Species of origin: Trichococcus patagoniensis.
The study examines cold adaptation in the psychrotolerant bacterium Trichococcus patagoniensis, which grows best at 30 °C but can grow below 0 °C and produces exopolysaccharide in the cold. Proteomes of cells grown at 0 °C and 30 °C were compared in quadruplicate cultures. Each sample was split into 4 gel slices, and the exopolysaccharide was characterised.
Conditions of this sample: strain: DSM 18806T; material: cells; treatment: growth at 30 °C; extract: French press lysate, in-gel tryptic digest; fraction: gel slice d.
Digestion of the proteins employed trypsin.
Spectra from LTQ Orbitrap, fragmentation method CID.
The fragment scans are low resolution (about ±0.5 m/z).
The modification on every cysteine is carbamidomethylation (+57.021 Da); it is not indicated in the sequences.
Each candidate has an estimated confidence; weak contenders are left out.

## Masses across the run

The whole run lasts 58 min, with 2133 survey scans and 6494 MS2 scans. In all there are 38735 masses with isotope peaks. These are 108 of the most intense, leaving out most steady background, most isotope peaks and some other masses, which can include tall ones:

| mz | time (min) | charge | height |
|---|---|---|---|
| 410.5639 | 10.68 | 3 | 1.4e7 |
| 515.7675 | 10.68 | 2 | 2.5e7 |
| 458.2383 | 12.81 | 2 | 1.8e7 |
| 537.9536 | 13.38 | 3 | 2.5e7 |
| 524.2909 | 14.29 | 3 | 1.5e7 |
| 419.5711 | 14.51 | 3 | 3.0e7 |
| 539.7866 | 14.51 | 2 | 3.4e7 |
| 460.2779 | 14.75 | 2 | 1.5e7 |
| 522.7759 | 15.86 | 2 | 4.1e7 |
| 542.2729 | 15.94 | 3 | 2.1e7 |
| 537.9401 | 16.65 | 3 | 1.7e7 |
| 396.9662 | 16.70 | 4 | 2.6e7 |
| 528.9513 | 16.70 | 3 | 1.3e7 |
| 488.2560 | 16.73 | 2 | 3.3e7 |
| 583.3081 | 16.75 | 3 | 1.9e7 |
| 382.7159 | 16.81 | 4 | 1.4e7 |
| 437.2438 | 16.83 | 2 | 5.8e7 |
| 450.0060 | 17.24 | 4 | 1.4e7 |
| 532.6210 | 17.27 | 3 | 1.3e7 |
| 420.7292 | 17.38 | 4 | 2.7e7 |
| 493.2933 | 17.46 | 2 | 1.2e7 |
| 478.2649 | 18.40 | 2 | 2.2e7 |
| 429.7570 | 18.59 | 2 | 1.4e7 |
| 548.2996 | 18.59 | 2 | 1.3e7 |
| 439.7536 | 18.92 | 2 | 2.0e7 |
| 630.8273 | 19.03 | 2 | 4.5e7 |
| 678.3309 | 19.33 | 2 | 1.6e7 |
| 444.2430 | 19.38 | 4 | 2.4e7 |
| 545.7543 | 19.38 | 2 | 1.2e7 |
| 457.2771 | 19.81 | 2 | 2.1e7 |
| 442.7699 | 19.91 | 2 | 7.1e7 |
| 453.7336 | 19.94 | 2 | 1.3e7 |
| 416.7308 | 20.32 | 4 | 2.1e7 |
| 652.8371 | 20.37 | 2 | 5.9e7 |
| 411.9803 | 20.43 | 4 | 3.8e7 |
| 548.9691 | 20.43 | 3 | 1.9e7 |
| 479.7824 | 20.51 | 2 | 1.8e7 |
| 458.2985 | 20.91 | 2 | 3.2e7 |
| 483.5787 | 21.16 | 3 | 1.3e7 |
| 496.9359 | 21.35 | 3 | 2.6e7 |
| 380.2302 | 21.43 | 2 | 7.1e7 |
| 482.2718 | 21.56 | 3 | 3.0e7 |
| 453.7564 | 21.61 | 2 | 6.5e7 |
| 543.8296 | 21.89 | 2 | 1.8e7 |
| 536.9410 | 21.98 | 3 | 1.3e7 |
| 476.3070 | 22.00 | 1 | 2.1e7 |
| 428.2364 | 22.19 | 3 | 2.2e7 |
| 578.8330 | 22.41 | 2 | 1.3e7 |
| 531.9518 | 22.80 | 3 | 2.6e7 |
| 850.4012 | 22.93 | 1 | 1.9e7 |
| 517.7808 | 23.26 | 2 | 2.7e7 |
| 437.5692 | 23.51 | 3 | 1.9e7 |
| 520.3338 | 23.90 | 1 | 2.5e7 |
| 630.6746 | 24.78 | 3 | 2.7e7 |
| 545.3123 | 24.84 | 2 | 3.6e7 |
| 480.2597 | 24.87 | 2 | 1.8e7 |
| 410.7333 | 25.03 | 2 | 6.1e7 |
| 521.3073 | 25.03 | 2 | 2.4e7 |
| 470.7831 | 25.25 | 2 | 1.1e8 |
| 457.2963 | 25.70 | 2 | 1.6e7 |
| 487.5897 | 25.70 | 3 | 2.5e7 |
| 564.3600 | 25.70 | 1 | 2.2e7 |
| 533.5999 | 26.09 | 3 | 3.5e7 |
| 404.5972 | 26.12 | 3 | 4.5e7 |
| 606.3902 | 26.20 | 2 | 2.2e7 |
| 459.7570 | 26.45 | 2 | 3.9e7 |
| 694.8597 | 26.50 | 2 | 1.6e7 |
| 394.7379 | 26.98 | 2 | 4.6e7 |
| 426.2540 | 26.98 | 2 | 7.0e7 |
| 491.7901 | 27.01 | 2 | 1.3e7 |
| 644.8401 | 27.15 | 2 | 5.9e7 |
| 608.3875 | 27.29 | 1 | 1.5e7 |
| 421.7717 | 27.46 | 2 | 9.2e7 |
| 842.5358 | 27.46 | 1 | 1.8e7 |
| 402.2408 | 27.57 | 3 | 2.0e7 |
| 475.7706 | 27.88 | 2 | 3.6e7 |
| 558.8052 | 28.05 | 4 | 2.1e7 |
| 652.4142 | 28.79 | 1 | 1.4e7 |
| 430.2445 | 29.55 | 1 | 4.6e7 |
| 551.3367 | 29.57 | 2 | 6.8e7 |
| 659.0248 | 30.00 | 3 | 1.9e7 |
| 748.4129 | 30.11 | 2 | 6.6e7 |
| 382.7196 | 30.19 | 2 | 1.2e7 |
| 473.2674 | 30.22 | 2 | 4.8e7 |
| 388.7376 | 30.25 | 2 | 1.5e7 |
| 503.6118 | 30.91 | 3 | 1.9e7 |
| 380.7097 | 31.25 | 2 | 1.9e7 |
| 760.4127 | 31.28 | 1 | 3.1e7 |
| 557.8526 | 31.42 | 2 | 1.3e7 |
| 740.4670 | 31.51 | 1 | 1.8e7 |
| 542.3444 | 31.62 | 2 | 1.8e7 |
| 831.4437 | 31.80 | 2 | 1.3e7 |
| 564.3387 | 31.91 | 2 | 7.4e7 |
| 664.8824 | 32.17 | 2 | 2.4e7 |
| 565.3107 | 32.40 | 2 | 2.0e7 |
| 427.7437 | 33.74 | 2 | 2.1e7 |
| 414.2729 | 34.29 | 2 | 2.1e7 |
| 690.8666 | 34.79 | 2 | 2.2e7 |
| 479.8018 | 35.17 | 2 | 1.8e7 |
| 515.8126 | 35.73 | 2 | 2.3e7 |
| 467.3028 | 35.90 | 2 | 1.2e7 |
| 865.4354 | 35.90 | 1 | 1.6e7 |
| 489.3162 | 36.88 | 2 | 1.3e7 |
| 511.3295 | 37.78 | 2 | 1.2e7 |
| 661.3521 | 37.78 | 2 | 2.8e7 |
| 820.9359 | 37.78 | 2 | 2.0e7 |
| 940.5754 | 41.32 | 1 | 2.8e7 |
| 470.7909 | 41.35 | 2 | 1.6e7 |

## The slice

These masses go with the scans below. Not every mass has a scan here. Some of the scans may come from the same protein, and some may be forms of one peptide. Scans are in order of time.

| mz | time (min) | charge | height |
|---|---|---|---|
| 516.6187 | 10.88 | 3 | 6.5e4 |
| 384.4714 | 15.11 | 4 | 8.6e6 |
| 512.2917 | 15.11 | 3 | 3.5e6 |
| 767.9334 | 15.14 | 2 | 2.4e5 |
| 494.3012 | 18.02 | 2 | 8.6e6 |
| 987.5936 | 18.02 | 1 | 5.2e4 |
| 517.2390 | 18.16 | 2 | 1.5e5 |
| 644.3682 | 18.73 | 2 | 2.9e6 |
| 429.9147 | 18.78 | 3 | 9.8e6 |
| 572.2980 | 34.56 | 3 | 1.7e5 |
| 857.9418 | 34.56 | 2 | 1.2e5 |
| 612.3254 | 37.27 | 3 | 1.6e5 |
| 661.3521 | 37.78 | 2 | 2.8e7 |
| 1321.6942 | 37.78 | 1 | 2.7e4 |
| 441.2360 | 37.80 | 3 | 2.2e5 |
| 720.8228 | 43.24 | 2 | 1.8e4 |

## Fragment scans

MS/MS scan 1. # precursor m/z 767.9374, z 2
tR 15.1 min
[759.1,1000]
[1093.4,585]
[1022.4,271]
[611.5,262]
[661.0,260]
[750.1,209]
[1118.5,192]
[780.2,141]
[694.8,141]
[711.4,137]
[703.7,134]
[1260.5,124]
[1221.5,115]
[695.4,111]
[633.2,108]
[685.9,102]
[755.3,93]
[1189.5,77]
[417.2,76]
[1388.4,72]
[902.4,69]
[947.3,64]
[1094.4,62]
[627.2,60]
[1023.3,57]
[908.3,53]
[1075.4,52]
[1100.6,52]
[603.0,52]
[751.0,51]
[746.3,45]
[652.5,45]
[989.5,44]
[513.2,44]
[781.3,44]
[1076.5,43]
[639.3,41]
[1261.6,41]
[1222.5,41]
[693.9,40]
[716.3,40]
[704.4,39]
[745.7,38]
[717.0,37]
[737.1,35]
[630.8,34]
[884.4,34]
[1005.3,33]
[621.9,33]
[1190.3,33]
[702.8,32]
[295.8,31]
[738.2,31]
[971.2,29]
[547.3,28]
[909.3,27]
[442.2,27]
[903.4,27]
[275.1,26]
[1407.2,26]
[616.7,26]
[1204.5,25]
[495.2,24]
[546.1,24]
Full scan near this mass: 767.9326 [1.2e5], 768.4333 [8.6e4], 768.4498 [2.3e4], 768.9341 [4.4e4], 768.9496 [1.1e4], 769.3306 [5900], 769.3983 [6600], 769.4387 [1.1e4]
Proposed sequence: LTVKANKFSEAAQK
Reliability: almost certain
Competing matches: -
Protein: Large ribosomal subunit protein uL15 (rplO, A0A2T5IP64)
Fragment ions: 759.1 (p-H2O++) | 1093.4 (y10) | 1022.4 (y9) | 611.5 (y11++) | 661.0 (y12++) | 1118.5 (b10) | 780.2 (y7) | 694.8 (b13++) | 711.4 (y13++) | 1260.5 (b12) | 1221.5 (y11) | 633.2 (y6) | 685.9 (b13-H2O++) | 755.3 (b7) | 1189.5 (b11) | 417.2 (y4) | 902.4 (b8) | 1094.4 (y10 isotope) | 627.2 (b6) | 1023.3 (y9 isotope) | 908.3 (y8) | 1075.4 (y10-H2O) | 1100.6 (b10-H2O) | 989.5 (b9) | 513.2 (b5) | 781.3 (y7 isotope) | 1076.5 (y10-H2O isotope) | 1261.6 (b12 isotope) | 1222.5 (y11 isotope) | 884.4 (b8-H2O) | 1005.3 (y9-NH3) | 547.3 (y10++) | 909.3 (y8 isotope) | 442.2 (b4) | 903.4 (b8 isotope) | 275.1 (y2) | 1204.5 (y11-NH3) | 546.1 (y5)

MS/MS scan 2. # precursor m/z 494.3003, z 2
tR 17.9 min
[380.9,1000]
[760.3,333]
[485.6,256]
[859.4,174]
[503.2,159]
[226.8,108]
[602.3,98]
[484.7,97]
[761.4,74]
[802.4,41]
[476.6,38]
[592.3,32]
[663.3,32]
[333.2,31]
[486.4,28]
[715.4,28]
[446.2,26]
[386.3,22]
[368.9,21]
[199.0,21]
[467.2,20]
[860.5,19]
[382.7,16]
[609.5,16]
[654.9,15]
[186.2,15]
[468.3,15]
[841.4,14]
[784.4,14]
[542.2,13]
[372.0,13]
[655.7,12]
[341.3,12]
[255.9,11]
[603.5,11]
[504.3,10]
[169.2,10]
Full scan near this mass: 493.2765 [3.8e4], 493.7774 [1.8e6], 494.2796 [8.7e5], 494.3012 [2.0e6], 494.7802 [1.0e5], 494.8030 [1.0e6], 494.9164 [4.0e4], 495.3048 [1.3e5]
Proposed sequence: KGSLVGITGR
Reliability: almost certain
Competing matches: -
Protein: Single-stranded DNA-binding protein (C8U37_11359, A0A2T5IIM9)
Fragment ions: 485.6 (p-H2O++) | 859.4 (y9) | 503.2 (y5) | 602.3 (y6) | 802.4 (y8) | 333.2 (y3) | 715.4 (y7) | 446.2 (y4) | 386.3 (b4) | 467.2 (b5-H2O) | 860.5 (y9 isotope) | 504.3 (y5 isotope)

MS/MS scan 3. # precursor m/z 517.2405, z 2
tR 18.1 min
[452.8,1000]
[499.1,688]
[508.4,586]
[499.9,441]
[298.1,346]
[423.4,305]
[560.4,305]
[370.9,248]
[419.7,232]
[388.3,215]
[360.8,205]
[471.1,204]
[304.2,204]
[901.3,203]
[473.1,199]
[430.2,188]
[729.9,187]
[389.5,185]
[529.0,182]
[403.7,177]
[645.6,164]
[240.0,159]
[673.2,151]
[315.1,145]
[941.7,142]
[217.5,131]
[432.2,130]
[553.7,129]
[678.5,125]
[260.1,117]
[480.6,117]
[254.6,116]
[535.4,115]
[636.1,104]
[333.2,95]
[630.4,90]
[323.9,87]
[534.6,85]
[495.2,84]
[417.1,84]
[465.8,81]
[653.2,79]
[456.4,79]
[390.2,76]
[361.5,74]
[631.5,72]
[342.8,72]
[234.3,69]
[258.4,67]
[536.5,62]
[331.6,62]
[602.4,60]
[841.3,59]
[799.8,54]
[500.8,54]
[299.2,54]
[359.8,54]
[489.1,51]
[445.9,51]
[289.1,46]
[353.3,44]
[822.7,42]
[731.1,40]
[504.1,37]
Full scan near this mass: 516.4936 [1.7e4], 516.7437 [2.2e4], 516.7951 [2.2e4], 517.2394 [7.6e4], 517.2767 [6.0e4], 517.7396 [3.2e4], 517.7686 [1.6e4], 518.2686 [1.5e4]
Proposed sequence: (-17.03)-QFTNQAGER
Reliability: highly likely
Competing matches: -
Protein: Single-stranded DNA-binding protein (C8U37_11359, A0A2T5IIM9)
Fragment ions: 452.8 (y8-H2O++) | 508.4 (p-H2O++) | 560.4 (y5) | 388.3 (y7++) | 360.8 (y3) | 304.2 (y2) | 673.2 (b6) | 432.2 (y4) | 841.3 (b8-H2O)

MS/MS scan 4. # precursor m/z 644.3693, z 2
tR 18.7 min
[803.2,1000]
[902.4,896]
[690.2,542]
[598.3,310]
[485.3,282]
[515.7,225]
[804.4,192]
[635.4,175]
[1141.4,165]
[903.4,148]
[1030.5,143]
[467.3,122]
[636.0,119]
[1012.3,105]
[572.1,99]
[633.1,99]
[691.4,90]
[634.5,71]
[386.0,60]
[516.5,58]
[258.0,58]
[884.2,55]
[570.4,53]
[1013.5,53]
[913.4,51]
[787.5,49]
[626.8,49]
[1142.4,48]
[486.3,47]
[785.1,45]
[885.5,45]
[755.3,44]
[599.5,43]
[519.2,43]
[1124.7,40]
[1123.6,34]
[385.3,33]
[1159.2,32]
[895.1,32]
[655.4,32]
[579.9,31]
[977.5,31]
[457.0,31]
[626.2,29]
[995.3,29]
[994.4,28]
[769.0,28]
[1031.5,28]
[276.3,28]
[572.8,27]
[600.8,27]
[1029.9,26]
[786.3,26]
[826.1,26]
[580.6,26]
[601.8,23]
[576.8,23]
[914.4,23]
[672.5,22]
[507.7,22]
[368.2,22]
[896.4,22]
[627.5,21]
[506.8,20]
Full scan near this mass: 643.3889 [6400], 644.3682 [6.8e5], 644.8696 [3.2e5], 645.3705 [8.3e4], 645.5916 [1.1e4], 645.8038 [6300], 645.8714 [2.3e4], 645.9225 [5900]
Proposed sequence: SGIKVLGNGSVEK
Reliability: almost certain
Competing matches: -
Protein: Large ribosomal subunit protein uL15 (rplO, A0A2T5IP64)
Fragment ions: 803.2 (y8) | 902.4 (y9) | 690.2 (y7) | 598.3 (b6) | 485.3 (b5) | 515.7 (y10++) | 804.4 (y8 isotope) | 635.4 (p-H2O++) | 1141.4 (b12) | 903.4 (y9 isotope) | 1030.5 (y10) | 467.3 (b5-H2O) | 1012.3 (b11) | 572.1 (y11++) | 633.1 (y6) | 691.4 (y7 isotope) | 386.0 (b4) | 913.4 (b10) | 1142.4 (b12 isotope) | 486.3 (b5 isotope) | 599.5 (b6 isotope) | 519.2 (y5) | 1123.6 (b12-H2O) | 655.4 (b7) | 994.4 (b11-H2O) | 1031.5 (y10 isotope) | 914.4 (b10 isotope) | 368.2 (b4-H2O) | 896.4 (b10-NH3)

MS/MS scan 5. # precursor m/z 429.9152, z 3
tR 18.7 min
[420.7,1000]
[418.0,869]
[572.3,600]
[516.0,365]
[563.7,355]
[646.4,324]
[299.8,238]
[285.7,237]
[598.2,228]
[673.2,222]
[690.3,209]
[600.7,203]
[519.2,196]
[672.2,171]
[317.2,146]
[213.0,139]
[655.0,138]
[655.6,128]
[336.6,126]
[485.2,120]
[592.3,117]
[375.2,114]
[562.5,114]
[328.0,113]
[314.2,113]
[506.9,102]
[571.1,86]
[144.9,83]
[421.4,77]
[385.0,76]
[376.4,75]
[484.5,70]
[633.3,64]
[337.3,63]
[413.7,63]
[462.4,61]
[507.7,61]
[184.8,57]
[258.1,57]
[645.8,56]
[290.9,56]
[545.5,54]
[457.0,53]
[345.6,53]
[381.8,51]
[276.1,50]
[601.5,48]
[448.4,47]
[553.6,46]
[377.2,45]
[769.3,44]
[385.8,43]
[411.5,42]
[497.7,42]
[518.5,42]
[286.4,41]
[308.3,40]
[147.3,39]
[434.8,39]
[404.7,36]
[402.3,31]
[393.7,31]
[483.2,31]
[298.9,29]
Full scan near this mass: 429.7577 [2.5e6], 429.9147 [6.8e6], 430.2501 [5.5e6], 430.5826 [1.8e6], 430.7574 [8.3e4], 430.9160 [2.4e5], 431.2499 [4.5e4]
The same neutral mass as scan 4, in a different charge state and at about the same time. Shared peaks include that scan's b5, b6, y5, y6, y7, y10++ and y11++.
Proposed sequence: SGIKVLGNGSVEK
Reliability: almost certain
Competing matches: -
Protein: Large ribosomal subunit protein uL15 (rplO, A0A2T5IP64)
Fragment ions: 572.3 (y11++) | 516.0 (y10++) | 299.8 (b6++) | 598.2 (b6) | 673.2 (y7-NH3) | 690.3 (y7) | 600.7 (y12++) | 519.2 (y5) | 317.2 (y6++) | 485.2 (b5) | 375.2 (y3) | 562.5 (b12-H2O++) | 328.0 (b7++) | 506.9 (b11++ or y10-H2O++) | 571.1 (b12++) | 144.9 (b2) | 633.3 (y6) | 413.7 (b9++) | 345.6 (y7++) | 276.1 (y2) | 769.3 (b8) | 402.3 (y8++)

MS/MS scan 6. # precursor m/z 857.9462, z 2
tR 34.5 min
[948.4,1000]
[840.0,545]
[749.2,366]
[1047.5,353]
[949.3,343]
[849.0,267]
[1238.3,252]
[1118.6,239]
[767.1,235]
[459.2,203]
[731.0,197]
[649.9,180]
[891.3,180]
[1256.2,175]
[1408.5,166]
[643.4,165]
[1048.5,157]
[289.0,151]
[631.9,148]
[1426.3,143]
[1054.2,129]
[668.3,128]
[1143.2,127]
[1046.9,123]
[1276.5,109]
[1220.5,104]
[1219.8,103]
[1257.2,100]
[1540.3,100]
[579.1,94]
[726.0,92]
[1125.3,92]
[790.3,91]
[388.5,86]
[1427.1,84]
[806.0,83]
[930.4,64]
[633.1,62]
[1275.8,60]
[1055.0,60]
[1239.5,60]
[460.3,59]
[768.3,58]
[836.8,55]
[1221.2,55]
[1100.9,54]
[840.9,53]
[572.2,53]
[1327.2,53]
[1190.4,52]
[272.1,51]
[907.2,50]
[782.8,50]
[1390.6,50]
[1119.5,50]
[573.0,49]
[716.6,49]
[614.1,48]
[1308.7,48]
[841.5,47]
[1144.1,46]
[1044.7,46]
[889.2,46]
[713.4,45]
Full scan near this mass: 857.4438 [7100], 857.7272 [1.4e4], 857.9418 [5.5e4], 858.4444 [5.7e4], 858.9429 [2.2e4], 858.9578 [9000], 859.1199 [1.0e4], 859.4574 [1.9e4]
Proposed sequence: YTSSGTAVGTFALAVNR
Reliability: almost certain
Competing matches: -
Protein: Single-stranded DNA-binding protein (C8U37_11359, A0A2T5IIM9)
Fragment ions: 948.4 (y9) | 749.2 (b8-H2O) | 1047.5 (y10) | 949.3 (y9 isotope) | 849.0 (p-H2O++) | 1118.6 (y11) | 767.1 (b8) | 459.2 (y4) | 891.3 (y8) | 1408.5 (b15-H2O) | 643.4 (y6) | 1048.5 (y10 isotope) | 289.0 (y2) | 1054.2 (b11-H2O) | 668.3 (b7) | 1143.2 (b12) | 1276.5 (y13) | 579.1 (b6-H2O) | 726.0 (y15++) | 1125.3 (b12-H2O) | 790.3 (y7) | 930.4 (y9-H2O) | 460.3 (y4 isotope) | 768.3 (b8 isotope) | 572.2 (y5) | 272.1 (y2-NH3) | 907.2 (b10-H2O) | 1119.5 (y11 isotope) | 1144.1 (b12 isotope)

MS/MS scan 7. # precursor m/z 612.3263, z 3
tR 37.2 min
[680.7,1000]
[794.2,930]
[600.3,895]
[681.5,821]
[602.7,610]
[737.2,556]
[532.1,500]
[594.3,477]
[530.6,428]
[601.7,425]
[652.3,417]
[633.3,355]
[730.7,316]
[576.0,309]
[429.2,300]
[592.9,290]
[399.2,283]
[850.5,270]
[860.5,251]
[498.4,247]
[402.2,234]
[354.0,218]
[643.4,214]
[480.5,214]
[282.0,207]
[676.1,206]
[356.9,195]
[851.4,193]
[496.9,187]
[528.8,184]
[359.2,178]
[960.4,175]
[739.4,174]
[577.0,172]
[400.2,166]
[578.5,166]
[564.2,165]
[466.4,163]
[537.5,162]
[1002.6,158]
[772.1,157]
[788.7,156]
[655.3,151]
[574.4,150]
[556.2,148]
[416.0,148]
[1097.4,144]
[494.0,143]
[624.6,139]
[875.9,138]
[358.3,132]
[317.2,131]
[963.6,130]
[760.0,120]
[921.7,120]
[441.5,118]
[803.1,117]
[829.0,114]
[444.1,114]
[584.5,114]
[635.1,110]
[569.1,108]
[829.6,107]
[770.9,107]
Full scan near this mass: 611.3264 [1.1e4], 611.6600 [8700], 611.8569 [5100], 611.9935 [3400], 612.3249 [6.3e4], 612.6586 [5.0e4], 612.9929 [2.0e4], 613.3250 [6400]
Proposed sequence: SGGGVRLGFEGGQTPLFR
Reliability: highly likely
Competing matches: -
Protein: Large ribosomal subunit protein uL15 (rplO, A0A2T5IP64)
Fragment ions: 532.1 (y4) | 601.7 (b13++) | 652.3 (b14++) | 633.3 (y5) | 576.0 (y10++) | 960.4 (b10) | 739.4 (y13++) | 358.3 (b5) | 317.2 (y5++)

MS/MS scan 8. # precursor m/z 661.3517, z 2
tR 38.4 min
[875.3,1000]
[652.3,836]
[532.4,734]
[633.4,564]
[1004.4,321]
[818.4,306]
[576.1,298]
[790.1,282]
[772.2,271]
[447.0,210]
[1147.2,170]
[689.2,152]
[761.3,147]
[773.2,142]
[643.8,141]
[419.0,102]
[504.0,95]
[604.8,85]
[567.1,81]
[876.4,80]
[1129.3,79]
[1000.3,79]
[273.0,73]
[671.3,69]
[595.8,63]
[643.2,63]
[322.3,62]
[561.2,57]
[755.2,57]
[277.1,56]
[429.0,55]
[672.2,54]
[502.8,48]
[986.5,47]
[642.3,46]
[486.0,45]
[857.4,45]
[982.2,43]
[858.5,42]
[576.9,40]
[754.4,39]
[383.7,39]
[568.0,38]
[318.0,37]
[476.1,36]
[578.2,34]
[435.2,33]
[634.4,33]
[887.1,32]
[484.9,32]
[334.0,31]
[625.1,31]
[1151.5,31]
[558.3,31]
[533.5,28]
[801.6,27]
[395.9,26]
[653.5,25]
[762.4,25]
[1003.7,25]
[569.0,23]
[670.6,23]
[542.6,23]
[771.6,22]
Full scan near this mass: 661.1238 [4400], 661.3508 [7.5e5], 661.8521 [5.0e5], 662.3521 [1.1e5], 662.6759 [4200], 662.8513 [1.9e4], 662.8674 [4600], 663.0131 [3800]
Compared with scan 7, this peptide measures about 513.27 Da lighter. The peaks in common include that scan's y4, y5 and y10++. Moved by the same mass: that scan's b10 to 447.0 (b4 here).
Proposed sequence: LGFEGGQTPLFR
Reliability: almost certain
Competing matches: -
Protein: Large ribosomal subunit protein uL15 (rplO, A0A2T5IP64)
Fragment ions: 875.3 (y8) | 652.3 (p-H2O++) | 532.4 (y4) | 633.4 (y5) | 1004.4 (y9) | 818.4 (y7) | 576.1 (y10++) | 790.1 (b8) | 772.2 (b8-H2O) | 447.0 (b4) | 1147.2 (b11) | 689.2 (b7) | 761.3 (y6) | 419.0 (a4) | 504.0 (b5) | 604.8 (y11++) | 567.1 (y10-H2O++) | 876.4 (y8 isotope) | 1129.3 (b11-H2O) | 1000.3 (b10) | 671.3 (b7-H2O) | 561.2 (b6) | 486.0 (b5-H2O) | 857.4 (y8-H2O) | 982.2 (b10-H2O) | 318.0 (b3) | 476.1 (a5) | 435.2 (y3) | 634.4 (y5 isotope) | 1151.5 (y10) | 533.5 (y4 isotope) | 762.4 (y6 isotope)

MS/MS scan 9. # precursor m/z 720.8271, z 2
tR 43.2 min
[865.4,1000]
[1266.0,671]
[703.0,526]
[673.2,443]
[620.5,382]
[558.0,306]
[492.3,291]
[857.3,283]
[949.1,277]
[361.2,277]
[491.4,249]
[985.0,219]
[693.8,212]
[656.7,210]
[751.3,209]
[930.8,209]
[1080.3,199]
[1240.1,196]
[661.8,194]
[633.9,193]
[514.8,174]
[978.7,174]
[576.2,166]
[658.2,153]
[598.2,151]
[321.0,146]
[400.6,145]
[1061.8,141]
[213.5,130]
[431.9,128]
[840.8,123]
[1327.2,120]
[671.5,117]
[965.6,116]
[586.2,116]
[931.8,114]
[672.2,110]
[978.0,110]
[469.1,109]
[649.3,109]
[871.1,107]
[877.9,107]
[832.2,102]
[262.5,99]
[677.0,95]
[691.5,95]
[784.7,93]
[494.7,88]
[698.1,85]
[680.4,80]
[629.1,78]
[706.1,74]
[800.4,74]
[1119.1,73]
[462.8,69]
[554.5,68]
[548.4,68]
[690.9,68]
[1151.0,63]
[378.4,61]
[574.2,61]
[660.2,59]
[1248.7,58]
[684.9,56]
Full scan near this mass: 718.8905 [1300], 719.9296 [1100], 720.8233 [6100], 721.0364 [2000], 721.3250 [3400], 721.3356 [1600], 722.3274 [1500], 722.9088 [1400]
Proposed sequence: EADFINCVMWR
Reliability: almost certain
Competing matches: -
Protein: Single-stranded DNA-binding protein (C8U37_11359, A0A2T5IIM9)
Fragment ions: 865.4 (y6) | 673.2 (b6-NH3) | 620.5 (y9++) | 492.3 (y3) | 361.2 (y2) | 751.3 (y5) | 1080.3 (b9) | 576.2 (b5) | 672.2 (b6-H2O) | 832.2 (b7-H2O) | 548.4 (a5) | 574.2 (y4-NH3) | 1248.7 (b10-H2O)

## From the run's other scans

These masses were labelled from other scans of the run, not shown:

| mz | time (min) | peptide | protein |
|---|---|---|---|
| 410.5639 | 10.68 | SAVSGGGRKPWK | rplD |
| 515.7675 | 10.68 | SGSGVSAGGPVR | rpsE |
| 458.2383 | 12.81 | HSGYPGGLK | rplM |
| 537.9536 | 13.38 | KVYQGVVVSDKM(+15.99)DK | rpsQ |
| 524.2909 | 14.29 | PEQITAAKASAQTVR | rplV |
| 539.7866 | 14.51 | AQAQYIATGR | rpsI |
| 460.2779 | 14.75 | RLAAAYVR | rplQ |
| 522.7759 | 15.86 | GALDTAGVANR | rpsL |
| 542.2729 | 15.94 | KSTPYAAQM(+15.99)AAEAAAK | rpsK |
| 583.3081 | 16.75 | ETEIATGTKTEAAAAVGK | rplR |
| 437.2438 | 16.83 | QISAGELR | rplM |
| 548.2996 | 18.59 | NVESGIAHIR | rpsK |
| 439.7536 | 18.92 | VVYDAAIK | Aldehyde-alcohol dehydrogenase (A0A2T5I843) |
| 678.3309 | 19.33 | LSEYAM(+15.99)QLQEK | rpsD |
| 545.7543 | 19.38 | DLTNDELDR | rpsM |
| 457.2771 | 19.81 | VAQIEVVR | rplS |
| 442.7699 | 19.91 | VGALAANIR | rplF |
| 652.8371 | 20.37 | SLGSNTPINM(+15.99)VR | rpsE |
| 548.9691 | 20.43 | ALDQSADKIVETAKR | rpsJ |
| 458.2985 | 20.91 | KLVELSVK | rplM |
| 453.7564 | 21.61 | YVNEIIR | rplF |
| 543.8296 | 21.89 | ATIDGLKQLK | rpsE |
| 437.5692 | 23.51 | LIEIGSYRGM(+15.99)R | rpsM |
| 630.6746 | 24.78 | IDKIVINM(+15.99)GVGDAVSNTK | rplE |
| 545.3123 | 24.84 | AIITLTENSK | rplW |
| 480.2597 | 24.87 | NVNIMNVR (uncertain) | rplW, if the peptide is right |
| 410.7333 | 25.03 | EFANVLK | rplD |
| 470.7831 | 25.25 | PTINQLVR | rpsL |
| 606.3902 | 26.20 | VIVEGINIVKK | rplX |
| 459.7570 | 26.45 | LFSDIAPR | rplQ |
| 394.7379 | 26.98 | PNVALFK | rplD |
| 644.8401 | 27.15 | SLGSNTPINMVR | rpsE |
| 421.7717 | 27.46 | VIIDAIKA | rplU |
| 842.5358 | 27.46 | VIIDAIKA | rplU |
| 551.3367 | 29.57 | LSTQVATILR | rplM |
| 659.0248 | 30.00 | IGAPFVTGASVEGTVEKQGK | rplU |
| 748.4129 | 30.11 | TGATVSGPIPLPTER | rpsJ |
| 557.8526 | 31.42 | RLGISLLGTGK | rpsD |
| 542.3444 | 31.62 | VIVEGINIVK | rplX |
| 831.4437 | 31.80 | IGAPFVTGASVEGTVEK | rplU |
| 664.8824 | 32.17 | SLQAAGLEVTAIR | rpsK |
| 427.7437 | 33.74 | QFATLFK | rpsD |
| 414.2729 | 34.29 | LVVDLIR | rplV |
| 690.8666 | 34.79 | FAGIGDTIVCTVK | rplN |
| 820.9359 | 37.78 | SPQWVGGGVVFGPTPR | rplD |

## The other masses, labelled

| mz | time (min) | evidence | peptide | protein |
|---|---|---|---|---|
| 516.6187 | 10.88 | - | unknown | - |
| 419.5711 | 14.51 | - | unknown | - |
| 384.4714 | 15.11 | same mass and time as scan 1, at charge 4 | LTVKANKFSEAAQK | rplO |
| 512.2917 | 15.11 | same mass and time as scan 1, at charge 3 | LTVKANKFSEAAQK | rplO |
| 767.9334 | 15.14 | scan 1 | LTVKANKFSEAAQK | rplO |
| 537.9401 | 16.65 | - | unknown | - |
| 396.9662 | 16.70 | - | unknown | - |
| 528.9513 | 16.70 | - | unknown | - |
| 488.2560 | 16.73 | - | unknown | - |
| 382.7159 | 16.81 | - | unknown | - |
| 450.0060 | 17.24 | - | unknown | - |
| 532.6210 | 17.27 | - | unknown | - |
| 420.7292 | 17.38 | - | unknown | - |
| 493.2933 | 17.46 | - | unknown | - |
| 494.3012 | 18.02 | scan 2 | KGSLVGITGR | Single-stranded DNA-binding protein (A0A2T5IIM9) |
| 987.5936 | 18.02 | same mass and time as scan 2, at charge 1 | KGSLVGITGR | Single-stranded DNA-binding protein (A0A2T5IIM9) |
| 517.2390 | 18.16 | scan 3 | (-17.03)-QFTNQAGER | Single-stranded DNA-binding protein (A0A2T5IIM9) |
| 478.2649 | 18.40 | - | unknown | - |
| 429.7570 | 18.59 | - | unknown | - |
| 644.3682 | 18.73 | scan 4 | SGIKVLGNGSVEK | rplO |
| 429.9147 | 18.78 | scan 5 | SGIKVLGNGSVEK | rplO |
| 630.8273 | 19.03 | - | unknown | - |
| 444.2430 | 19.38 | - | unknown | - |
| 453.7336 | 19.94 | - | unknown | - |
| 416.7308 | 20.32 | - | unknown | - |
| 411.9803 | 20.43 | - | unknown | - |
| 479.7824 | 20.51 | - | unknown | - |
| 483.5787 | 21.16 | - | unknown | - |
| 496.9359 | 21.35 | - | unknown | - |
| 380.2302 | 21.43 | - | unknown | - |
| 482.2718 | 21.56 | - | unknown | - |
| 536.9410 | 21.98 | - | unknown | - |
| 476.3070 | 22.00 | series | probably a PEG-type polymer or detergent, in a series with steps of C2H4O | - |
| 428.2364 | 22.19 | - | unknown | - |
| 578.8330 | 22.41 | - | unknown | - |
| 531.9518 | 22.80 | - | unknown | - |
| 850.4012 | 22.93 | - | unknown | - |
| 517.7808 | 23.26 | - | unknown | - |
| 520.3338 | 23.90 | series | probably a PEG-type polymer or detergent, in a series with steps of C2H4O | - |
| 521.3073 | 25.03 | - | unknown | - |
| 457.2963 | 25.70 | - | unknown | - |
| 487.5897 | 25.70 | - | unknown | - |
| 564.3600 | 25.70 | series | probably a PEG-type polymer or detergent, in a series with steps of C2H4O | - |
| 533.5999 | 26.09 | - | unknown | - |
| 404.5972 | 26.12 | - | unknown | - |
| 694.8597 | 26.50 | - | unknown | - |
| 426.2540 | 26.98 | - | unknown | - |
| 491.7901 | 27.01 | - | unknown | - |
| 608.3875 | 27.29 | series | probably a PEG-type polymer or detergent, in a series with steps of C2H4O | - |
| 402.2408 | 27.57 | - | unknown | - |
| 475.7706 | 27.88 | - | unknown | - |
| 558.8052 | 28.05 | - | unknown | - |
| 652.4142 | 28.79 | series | probably a PEG-type polymer or detergent, in a series with steps of C2H4O | - |
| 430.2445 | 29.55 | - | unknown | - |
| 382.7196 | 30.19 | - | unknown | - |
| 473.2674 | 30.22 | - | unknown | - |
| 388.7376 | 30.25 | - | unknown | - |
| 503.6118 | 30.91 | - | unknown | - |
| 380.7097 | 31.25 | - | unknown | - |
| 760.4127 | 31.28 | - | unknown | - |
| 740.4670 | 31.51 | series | probably a PEG-type polymer or detergent, in a series with steps of C2H4O | - |
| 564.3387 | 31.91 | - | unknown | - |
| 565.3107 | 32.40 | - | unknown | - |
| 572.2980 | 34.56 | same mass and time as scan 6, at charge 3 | YTSSGTAVGTFALAVNR | Single-stranded DNA-binding protein (A0A2T5IIM9) |
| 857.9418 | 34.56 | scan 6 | YTSSGTAVGTFALAVNR | Single-stranded DNA-binding protein (A0A2T5IIM9) |
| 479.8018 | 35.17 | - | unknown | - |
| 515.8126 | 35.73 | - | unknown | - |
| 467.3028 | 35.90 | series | probably a PEG-type polymer or detergent, in a series with steps of C2H4O | - |
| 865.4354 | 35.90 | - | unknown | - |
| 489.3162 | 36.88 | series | probably a PEG-type polymer or detergent, in a series with steps of C2H4O | - |
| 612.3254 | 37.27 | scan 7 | SGGGVRLGFEGGQTPLFR | rplO |
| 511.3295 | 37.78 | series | probably a PEG-type polymer or detergent, in a series with steps of C2H4O | - |
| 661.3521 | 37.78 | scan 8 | LGFEGGQTPLFR | rplO |
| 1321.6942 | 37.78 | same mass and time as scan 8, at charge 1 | LGFEGGQTPLFR | rplO |
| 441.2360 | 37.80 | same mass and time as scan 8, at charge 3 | LGFEGGQTPLFR | rplO |
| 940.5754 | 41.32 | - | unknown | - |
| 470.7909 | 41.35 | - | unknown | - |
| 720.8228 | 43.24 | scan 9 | EADFINCVMWR | Single-stranded DNA-binding protein (A0A2T5IIM9) |

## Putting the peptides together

- Scans 1, 4, 5, 7 and 8: 4 peptides of Large ribosomal subunit protein uL15 (rplO, A0A2T5IP64). These scans cover residues 42-59, 107-119 and 121-134 of its 146 residues.
- Scans 2, 3, 6 and 9: 4 peptides of Single-stranded DNA-binding protein (C8U37_11359, A0A2T5IIM9). These scans cover residues 19-55 and 67-76 of its 183 residues.